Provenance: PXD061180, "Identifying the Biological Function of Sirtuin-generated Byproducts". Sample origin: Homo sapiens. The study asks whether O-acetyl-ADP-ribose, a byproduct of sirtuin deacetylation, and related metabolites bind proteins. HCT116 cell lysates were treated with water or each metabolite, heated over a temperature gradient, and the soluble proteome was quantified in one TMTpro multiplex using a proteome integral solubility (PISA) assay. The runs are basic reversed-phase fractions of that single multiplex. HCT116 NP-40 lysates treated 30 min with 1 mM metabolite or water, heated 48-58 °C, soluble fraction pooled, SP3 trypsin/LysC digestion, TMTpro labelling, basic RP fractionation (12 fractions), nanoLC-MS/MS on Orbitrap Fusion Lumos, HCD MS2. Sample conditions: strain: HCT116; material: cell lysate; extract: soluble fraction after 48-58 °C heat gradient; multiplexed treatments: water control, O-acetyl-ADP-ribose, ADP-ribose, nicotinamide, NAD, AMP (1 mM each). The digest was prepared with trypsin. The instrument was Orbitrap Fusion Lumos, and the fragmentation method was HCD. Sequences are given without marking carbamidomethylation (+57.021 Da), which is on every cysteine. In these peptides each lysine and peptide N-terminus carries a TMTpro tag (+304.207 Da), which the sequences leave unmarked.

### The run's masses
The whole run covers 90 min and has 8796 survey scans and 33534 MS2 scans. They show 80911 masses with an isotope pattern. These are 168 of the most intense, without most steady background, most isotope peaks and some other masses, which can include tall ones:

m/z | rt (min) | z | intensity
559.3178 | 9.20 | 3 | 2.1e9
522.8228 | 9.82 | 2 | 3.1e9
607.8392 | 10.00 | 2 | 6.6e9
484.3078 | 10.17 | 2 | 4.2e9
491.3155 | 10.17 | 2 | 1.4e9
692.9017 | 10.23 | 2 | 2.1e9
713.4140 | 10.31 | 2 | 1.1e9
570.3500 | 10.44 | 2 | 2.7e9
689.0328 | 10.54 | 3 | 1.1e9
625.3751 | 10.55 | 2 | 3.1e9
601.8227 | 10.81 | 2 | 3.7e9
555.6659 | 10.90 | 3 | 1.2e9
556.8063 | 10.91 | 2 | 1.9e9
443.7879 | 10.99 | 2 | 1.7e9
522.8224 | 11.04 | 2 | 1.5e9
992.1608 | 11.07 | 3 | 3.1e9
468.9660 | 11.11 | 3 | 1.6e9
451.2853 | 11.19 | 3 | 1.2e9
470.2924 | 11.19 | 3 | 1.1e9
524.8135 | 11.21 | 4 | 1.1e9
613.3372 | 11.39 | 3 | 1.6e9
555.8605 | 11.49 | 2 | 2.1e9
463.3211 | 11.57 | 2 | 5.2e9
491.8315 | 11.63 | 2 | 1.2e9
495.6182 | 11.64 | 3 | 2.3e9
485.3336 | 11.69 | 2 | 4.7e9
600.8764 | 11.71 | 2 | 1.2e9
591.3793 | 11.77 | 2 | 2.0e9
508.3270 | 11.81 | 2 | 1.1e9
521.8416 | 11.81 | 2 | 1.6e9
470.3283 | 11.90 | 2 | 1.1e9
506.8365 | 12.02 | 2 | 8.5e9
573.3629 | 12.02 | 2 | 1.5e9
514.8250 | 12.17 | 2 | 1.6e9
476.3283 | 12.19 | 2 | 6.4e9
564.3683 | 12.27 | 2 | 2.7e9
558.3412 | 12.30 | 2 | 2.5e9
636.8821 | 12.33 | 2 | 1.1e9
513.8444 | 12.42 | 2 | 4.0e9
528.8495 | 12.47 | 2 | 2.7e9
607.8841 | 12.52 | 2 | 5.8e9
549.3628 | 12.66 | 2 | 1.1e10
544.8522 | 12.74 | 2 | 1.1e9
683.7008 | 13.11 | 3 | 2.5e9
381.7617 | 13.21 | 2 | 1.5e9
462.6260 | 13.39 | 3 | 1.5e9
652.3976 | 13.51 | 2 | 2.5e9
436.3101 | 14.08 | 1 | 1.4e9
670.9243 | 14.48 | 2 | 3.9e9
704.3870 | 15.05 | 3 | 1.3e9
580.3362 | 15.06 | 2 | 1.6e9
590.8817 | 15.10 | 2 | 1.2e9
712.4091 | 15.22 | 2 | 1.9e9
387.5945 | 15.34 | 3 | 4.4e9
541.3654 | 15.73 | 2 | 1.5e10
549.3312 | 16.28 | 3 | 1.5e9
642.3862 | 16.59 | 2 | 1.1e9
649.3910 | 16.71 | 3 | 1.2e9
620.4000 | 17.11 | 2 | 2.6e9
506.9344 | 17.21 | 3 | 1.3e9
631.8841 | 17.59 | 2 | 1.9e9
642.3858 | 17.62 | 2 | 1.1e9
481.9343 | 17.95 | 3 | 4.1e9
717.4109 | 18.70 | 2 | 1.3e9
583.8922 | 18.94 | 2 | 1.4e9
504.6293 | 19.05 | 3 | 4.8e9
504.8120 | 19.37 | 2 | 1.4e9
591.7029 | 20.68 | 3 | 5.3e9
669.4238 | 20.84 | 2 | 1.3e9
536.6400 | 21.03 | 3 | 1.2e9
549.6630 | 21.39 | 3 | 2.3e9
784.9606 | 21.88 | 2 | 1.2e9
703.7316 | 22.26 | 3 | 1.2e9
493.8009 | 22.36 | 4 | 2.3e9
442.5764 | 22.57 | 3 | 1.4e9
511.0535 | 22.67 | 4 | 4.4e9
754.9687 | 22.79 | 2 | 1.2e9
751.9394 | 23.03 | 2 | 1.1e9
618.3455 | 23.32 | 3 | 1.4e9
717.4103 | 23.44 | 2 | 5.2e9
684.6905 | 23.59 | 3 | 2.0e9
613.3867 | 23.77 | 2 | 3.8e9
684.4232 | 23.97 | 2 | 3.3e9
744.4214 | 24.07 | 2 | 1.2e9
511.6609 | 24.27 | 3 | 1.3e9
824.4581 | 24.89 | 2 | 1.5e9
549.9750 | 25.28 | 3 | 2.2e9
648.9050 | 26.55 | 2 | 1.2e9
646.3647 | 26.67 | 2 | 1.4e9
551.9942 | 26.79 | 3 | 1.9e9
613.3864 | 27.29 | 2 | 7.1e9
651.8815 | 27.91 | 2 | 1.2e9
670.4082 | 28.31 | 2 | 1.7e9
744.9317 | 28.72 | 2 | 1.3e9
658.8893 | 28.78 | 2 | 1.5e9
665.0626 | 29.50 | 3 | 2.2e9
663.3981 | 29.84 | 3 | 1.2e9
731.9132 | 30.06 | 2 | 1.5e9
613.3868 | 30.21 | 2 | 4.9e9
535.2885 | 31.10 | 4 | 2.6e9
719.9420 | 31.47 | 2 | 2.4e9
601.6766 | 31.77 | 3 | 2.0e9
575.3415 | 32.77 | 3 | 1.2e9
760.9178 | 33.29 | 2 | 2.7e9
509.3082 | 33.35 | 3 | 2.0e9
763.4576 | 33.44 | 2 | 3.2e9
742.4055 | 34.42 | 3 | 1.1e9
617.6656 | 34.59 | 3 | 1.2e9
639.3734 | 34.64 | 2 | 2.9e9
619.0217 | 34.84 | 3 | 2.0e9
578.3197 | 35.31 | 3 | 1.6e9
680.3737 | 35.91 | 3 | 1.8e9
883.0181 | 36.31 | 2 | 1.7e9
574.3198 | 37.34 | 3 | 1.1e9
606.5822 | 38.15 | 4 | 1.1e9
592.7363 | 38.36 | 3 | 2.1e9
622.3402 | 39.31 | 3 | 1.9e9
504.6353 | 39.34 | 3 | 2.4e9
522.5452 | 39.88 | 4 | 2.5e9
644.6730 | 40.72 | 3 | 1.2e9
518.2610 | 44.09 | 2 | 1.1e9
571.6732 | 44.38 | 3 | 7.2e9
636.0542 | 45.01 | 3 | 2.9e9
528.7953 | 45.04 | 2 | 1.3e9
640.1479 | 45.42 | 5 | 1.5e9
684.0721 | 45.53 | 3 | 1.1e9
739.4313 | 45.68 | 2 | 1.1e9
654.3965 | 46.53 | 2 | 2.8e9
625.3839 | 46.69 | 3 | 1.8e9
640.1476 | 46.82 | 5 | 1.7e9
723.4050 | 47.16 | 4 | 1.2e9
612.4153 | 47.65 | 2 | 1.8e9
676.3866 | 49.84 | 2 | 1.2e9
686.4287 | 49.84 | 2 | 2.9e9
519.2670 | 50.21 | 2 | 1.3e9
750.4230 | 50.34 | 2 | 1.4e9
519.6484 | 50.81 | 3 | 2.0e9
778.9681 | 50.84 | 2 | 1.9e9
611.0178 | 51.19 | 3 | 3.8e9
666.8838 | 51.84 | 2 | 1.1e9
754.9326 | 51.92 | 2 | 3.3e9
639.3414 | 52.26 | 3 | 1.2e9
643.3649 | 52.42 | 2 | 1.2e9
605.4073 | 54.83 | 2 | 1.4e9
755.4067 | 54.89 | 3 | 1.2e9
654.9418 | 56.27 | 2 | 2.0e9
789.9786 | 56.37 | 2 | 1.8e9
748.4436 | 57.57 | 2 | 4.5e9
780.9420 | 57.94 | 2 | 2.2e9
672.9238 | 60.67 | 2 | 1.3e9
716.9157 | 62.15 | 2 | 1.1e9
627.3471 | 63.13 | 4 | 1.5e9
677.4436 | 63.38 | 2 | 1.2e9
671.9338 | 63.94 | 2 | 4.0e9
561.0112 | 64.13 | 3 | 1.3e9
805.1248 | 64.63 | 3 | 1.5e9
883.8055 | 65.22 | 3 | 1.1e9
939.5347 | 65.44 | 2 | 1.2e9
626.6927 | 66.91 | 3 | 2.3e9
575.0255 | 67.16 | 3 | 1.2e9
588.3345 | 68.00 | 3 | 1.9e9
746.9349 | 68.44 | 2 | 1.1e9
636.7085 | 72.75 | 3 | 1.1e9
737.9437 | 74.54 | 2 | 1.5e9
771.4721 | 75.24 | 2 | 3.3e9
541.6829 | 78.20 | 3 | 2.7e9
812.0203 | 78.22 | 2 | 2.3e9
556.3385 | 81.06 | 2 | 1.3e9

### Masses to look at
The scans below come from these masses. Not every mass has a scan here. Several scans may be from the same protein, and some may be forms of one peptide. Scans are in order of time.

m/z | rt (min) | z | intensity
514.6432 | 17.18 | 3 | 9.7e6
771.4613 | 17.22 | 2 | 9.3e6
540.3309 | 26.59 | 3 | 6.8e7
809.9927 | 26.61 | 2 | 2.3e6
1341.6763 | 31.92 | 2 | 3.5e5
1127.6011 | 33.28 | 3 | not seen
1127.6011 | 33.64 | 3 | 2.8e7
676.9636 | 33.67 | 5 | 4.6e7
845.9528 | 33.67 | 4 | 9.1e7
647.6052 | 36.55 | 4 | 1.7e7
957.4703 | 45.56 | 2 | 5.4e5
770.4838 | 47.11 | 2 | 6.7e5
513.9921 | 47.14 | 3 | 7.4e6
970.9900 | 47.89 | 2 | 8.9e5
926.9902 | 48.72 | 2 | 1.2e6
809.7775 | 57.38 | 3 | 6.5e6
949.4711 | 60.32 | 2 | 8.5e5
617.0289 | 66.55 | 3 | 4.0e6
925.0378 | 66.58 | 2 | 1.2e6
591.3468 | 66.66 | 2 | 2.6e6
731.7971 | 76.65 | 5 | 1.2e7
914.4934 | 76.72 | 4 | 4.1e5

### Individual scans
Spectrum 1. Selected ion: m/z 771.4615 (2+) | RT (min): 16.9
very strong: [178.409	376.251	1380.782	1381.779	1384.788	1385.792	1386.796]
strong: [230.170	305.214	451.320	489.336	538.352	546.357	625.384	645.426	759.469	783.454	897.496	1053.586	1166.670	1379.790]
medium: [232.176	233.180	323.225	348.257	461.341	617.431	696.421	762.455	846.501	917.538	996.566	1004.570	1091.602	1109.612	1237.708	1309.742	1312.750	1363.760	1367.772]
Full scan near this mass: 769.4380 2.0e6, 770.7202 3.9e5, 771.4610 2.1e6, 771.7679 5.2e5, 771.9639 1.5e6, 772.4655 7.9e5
Interpreted peaks:
376.25,b(1)
1053.59,y(8)
489.34,b(2)
897.50,y(6)
625.38,y(3)
1166.67,y(9)
546.36,b(3)
451.32,y(1)
645.43,b(4)
538.35,y(2)
305.21,tag ion
783.45,y(5)
759.47,b(5)
917.54,b(7)
762.46,prec-H2O^2
696.42,y(4)
348.26,a(1)
846.50,b(6)
1004.57,b(8)
996.57,y(7)
1091.60,b(9)
617.43,a(4)
461.34,a(2)
Best candidate: AIGVNSASSK (confidence 99%)

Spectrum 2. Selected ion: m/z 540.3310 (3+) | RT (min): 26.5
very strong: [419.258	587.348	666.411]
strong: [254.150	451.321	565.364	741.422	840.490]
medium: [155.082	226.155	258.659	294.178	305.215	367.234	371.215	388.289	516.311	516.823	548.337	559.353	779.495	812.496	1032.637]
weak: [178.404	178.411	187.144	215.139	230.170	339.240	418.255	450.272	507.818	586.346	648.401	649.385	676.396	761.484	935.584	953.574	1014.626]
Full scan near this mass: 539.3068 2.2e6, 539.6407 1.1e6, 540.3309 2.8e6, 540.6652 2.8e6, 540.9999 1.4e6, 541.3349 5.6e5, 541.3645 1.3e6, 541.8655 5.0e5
Interpreted peaks:
587.35,b(3)
419.26,b(1)
666.41,y(3)
565.36,y(2)
741.42,b(5)
451.32,y(1)
840.49,b(6)
254.15,int. PGV
779.50,y(4)
155.08,int. PG
559.35,a(3)
1032.64,y(7)
305.22,tag ion
516.31,b(2)
812.50,a(6)
548.34,y(2)-NH3
367.23,int. PGVL
516.82,y(7)^2
649.39,y(3)-NH3
507.82,y(7)-H2O^2
761.48,y(4)-H2O
1014.63,y(7)-H2O
953.57,b(7)
935.58,y(6)
187.14,int. LT-CO
215.14,int. LT
648.40,y(3)-H2O
Best candidate: NPAPGVLTNK (confidence 99%)

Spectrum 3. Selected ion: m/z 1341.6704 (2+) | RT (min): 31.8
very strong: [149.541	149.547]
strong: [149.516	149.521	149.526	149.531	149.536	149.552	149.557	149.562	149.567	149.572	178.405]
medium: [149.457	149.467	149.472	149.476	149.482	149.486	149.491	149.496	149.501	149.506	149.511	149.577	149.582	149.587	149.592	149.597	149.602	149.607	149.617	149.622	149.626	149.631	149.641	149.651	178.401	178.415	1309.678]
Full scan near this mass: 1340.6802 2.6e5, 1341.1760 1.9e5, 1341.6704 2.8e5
Interpreted peaks: -
Best candidate: M[Oxidation]EDTSFPSGGN[Deamidated]AIGVNSASSK picked at isotope +1 (confidence 20%); alternatively M[Oxidation]EDTSFPSGGNAIGVNSASSK picked at isotope +2 (confidence 20%); alternatively M[Oxidation]EDTSFPSGGNAIGVN[Deamidated]SASSK picked at isotope +1 (confidence 20%); alternatively another sequence or form (confidence 40%)
The 1 Da shift has two readings: isotope or deamidation.

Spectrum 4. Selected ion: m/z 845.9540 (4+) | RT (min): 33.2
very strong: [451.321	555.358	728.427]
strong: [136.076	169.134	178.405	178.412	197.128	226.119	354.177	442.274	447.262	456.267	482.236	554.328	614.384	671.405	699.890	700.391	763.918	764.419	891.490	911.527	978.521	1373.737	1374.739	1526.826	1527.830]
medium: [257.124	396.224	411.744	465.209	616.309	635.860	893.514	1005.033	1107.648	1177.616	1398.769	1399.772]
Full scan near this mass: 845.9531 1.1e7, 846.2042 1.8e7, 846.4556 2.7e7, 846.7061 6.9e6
Interpreted peaks:
728.43,y(4)
555.36,b(2)
451.32,y(1)
911.53,b(6)
482.24,int. QQPQ
554.33,b(8)^2
978.52,y(6)
442.27,b(1)
671.41,y(3)
354.18,int. QQP
1527.83,b(11) isotope
764.42,b(11)^2 isotope
226.12,int. QP
891.49,y(5)
169.13,int. PV-CO
447.26,b(6)-H2O^2
136.08,imm(Y)
614.38,y(2)
1526.83,b(11)
456.27,b(6)^2
763.92,b(11)^2
1374.74,y(10) isotope
700.39,b(10)^2 isotope
1373.74,y(10)
699.89,b(10)^2
197.13,int. PV
1107.65,b(8)
1399.77,b(10) isotope
635.86,b(9)^2
616.31,int. PVYQQ
1177.62,y(8)
411.74,b(5)-H2O^2
257.12,int. QQ
396.22,int. QPVA
1398.77,b(10)
893.51,b(6)-H2O
Best candidate: HIPTSAPVYQQPQQQPVAQSYGGYK (confidence 99%)

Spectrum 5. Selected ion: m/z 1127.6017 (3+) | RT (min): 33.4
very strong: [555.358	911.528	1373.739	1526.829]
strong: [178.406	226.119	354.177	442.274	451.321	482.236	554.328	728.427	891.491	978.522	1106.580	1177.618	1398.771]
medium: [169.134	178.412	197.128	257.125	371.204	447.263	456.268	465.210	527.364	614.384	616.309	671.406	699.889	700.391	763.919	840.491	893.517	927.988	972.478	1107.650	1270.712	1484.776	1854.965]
The same neutral mass as scan 4, in a different charge state and at about the same time. Recurring here: scan 4's y(1), y(2), y(3), y(4), y(5), y(6), y(8) and y(10).
Interpreted peaks:
555.36,b(2)
1373.74,y(10)
911.53,b(6)
1526.83,b(11)
978.52,y(6)
728.43,y(4)
442.27,b(1)
1177.62,y(8)
482.24,int. QQPQ
354.18,int. QQP
891.49,y(5)
451.32,y(1)
226.12,int. QP
1398.77,b(10)
554.33,b(8)^2
1106.58,y(7)
671.41,y(3)
1107.65,b(8)
1270.71,b(9)
893.52,b(6)-H2O
257.13,int. QQ
763.92,b(11)^2
614.38,y(2)
456.27,b(6)^2
447.26,b(6)-H2O^2
700.39,b(10)^2 isotope
169.13,int. PV-CO
616.31,int. PVYQQ
840.49,b(5)
927.99,y(14)^2
1484.78,y(11)-NH3
699.89,b(10)^2
197.13,int. PV
1854.97,y(14)
527.36,a(2)
Best candidate: HIPTSAPVYQQPQQQPVAQSYGGYK (confidence 99%)

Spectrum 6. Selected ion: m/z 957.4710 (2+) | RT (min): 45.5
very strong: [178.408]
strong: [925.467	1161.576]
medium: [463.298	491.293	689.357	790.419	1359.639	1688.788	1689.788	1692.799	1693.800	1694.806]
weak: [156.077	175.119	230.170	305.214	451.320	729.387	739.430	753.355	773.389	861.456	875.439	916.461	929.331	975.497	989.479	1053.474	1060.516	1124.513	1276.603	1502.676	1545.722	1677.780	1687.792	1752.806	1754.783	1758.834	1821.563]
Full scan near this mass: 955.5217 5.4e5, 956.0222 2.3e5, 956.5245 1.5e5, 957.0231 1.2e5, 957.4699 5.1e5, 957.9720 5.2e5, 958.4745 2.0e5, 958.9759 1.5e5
Interpreted peaks:
925.47,prec-CH4SO^2
1161.58,y(9)
790.42,y(6)
1359.64,y(11)-CH4SO
463.30,a(1)
689.36,b(3)-CH4SO
491.29,b(1)
975.50,y(8)
1060.52,b(6)-CH4SO
175.12,y(1)
1276.60,y(10)
305.21,tag ion
989.48,b(5)-CH4SO
861.46,y(7)
1124.51,b(6)
753.36,b(3)
1053.47,b(5)
875.44,b(4)-CH4SO
773.39,y(6)-NH3
Best candidate: WM[Oxidation]DWNAPQVQYR (confidence 99%)

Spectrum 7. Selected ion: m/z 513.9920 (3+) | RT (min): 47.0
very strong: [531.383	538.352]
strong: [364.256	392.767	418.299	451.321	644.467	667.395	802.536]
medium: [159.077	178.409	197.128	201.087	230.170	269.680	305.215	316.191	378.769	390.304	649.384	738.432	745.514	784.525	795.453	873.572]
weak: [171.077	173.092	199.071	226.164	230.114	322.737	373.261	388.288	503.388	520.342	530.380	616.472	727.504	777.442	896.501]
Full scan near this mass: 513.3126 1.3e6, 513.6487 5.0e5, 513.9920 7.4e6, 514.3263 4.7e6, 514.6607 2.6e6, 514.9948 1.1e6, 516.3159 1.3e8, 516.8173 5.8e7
Interpreted peaks:
531.38,b(2)
538.35,y(2)
644.47,b(3)
451.32,y(1)
418.30,b(1)
667.40,y(3)
802.54,b(5)
649.38,y(3)-H2O
745.51,b(4)
873.57,b(6)
795.45,y(5)
305.22,tag ion
269.68,y(2)^2
784.53,b(5)-H2O
159.08,int. TG
738.43,y(4)
390.30,a(1)
201.09,int. AE
503.39,a(2)
230.11,int. TGA
173.09,int. AE-CO
226.16,y(1)^2
896.50,y(6)
520.34,y(2)-H2O
727.50,b(4)-H2O
616.47,a(3)
777.44,y(5)-H2O
Best candidate: LILTGAESK (confidence 99%)

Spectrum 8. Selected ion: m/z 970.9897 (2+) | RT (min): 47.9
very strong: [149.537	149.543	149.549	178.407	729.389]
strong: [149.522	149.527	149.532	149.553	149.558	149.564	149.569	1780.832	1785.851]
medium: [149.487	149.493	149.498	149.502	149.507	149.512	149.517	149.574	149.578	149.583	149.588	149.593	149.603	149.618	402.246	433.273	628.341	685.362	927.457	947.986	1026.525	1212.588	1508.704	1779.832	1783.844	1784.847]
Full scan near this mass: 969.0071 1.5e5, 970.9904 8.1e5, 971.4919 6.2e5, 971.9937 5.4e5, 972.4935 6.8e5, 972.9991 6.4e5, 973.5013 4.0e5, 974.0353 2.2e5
Interpreted peaks:
729.39,y(6)
1212.59,b(8)
628.34,y(5)
433.27,b(1)
1026.53,b(6)
927.46,b(5)
1508.70,y(13)
402.25,y(3)
Best candidate: QS[Formyl]FTMVADTPENLR (confidence 25%); alternatively QSFT[Formyl]MVADTPENLR (confidence 10%); alternatively another sequence or form (confidence 65%)
The fragments leave the site open.

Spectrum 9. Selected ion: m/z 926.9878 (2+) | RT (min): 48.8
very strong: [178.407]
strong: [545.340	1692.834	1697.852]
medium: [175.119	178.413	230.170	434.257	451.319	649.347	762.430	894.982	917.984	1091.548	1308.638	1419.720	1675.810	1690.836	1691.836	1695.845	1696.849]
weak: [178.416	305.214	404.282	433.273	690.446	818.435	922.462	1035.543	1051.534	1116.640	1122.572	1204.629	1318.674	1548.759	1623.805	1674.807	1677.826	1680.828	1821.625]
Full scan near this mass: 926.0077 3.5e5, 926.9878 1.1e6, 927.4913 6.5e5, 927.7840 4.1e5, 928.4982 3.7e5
Interpreted peaks:
545.34,y(5)
1419.72,y(13)
1308.64,b(9)
434.26,b(1)
762.43,b(4)
1091.55,y(10)
917.98,prec-H2O^2
175.12,y(1)
649.35,b(3)
818.44,y(8)
1318.67,y(12)
922.46,b(5)
1204.63,y(11)
305.21,tag ion
1035.54,b(6)
1122.57,b(7)
Best candidate: ETNLCLSADVSLAR (confidence 99%)

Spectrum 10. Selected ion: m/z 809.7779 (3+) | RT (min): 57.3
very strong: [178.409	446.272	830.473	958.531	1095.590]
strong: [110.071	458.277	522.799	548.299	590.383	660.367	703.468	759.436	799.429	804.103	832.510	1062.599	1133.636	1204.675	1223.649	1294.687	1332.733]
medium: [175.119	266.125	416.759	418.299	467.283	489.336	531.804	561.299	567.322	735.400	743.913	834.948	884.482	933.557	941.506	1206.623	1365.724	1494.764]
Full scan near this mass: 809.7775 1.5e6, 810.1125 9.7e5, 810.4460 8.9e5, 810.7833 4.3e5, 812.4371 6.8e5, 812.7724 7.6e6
Interpreted peaks:
446.27,y(4)
830.47,y(8)
958.53,y(9)
1095.59,y(10)
832.51,b(5)
759.44,y(7)
804.10,prec-NH3^3
110.07,imm(H)
1204.68,b(9)
703.47,b(4)
548.30,y(10)^2
1133.64,b(8)
1062.60,b(7)
1332.73,b(10)
590.38,b(3)
1223.65,y(11)
799.43,b(12)^2
660.37,y(6)
1294.69,y(12)
418.30,b(1)
941.51,y(9)-NH3
834.95,b(13)^2
561.30,y(5)
1365.72,y(13)
735.40,b(11)^2
175.12,y(1)
266.13,int. QH
933.56,b(6)
489.34,b(2)
884.48,b(14)^2
1206.62,y(11)-NH3
1494.76,y(14)
Best candidate: LATLETEAAQHQAVVDGLTR (confidence 99%)

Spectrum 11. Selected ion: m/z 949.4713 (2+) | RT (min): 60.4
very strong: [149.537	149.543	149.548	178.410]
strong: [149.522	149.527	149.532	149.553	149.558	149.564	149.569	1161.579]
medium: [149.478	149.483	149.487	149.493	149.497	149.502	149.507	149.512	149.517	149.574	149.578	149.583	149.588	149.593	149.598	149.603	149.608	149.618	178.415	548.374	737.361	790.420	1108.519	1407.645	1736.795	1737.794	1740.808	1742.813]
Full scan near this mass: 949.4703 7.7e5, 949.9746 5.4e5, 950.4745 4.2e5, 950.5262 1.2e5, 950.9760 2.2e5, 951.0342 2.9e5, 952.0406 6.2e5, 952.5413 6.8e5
Relative to scan 6, this peptide measures about 16.00 Da lighter. Shared peaks include scan 6's y(6) and y(9). Moved by the same mass: that scan's b(3) to 737.36, b(6) to 1108.52.
Interpreted peaks:
1161.58,y(9)
1407.65,y(11)
1108.52,b(6)
790.42,y(6)
737.36,b(3)
Best candidate: WMDWNAPQVQYR (confidence 90%)

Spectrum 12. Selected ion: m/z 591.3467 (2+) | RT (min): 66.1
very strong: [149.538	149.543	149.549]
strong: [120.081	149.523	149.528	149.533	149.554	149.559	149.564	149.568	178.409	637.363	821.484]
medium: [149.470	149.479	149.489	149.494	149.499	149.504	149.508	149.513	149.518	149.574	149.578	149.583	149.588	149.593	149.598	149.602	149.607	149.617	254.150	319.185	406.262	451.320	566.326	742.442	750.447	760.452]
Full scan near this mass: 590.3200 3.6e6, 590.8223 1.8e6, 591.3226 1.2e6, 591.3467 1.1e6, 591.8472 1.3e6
Interpreted peaks:
637.36,b(3)
821.48,b(5)
120.08,imm(F)
750.45,b(4)
566.33,b(2)
Best candidate: FNAIALSAA (confidence 55%); alternatively another sequence or form (confidence 45%)

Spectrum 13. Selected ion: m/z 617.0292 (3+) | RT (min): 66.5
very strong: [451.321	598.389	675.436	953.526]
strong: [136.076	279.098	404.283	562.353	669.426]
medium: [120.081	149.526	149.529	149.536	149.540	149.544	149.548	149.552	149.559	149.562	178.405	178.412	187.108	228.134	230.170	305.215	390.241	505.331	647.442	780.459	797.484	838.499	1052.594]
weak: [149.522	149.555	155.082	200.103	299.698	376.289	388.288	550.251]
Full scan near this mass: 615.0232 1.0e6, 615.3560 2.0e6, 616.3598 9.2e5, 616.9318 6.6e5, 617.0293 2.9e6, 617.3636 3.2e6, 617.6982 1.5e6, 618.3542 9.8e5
Interpreted peaks:
953.53,b(6)
675.44,b(4)
598.39,y(2)
451.32,y(1)
669.43,y(3)
562.35,b(3)
136.08,imm(Y)
279.10,int. YD
404.28,b(1)
838.50,b(5)
120.08,imm(F)
780.46,y(4)-NH3
1052.59,b(7)
647.44,a(4)
797.48,y(4)
505.33,b(2)
228.13,int. VQ
305.22,tag ion
299.70,y(2)^2
376.29,a(1)
200.10,int. QA
Best candidate: VTGLYDVQAFK (confidence 99%)

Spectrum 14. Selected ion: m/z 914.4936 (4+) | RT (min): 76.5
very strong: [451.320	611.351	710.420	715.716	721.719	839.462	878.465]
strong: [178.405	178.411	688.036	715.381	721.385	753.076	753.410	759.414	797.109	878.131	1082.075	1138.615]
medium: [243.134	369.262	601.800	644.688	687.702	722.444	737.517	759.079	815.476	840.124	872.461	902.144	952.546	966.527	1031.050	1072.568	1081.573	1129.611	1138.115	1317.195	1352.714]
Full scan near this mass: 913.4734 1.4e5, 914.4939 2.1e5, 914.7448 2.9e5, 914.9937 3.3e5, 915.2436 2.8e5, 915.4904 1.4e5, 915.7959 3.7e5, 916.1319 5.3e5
Interpreted peaks:
611.35,y(2)
721.72,b(14)^3 isotope
839.46,y(4)
451.32,y(1)
710.42,y(3)
759.41,b(15)^3 isotope
721.39,b(14)^3
1138.62,y(7)
688.04,b(13)^3 isotope
878.13,b(18)^3
1082.08,b(14)^2 isotope
759.08,b(15)^3
687.70,b(13)^3
952.55,y(5)
1072.57,b(14)-H2O^2
644.69,b(12)^3
1081.57,b(14)^2
1129.61,b(15)-NH3^2
737.52,b(1)
1138.12,b(15)^2
1031.05,b(13)^2
966.53,b(12)^2
369.26,b(1)^2
243.13,int. LE
Best candidate: KPFPINHGETSDETLLEDAIEVCK (confidence 99%)

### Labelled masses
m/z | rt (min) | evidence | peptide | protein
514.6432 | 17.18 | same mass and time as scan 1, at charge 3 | AIGVNSASSK | ENAH
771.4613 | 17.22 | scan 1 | AIGVNSASSK | ENAH
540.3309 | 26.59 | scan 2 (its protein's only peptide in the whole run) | NPAPGVLTNK | ZC2HC1A (rests on one peptide)
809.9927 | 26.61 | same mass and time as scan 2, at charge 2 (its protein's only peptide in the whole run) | NPAPGVLTNK | ZC2HC1A (rests on one peptide)
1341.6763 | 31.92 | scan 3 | M[Oxidation]EDTSFPSGGN[Deamidated]AIGVNSASSK picked at isotope +1 (only a guess) | ENAH, if the peptide is right
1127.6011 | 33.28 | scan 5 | HIPTSAPVYQQPQQQPVAQSYGGYK | LASP1
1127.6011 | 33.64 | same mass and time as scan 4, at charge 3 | HIPTSAPVYQQPQQQPVAQSYGGYK | LASP1
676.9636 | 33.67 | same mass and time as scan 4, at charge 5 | HIPTSAPVYQQPQQQPVAQSYGGYK | LASP1
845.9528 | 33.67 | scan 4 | HIPTSAPVYQQPQQQPVAQSYGGYK | LASP1
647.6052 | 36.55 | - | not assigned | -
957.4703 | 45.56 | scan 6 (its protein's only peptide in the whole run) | WM[Oxidation]DWNAPQVQYR | L1CAM (rests on one peptide)
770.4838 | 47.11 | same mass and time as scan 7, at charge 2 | LILTGAESK | ANAPC5
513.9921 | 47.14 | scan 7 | LILTGAESK | ANAPC5
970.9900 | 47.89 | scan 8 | QS[Formyl]FTMVADTPENLR (only a guess) | LASP1, if the peptide is right
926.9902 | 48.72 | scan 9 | ETNLCLSADVSLAR | UMPS
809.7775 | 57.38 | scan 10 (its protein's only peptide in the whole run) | LATLETEAAQHQAVVDGLTR | PPP1R21 (rests on one peptide)
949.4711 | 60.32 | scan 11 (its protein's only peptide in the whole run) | WMDWNAPQVQYR | L1CAM (rests on one peptide)
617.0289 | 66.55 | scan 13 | VTGLYDVQAFK | UMPS
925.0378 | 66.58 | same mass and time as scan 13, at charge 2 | VTGLYDVQAFK | UMPS
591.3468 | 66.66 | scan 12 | FNAIALSAA (uncertain) | UCHL3, if the peptide is right
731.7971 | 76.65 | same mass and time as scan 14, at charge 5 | KPFPINHGETSDETLLEDAIEVCK | UCHL3
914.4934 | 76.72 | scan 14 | KPFPINHGETSDETLLEDAIEVCK | UCHL3

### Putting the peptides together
- Scans 9 and 13: 2 peptides of Uridine 5'-monophosphate synthase (UMPS, P11172). These scans cover residues 12-22 and 251-264 of its 480 residues.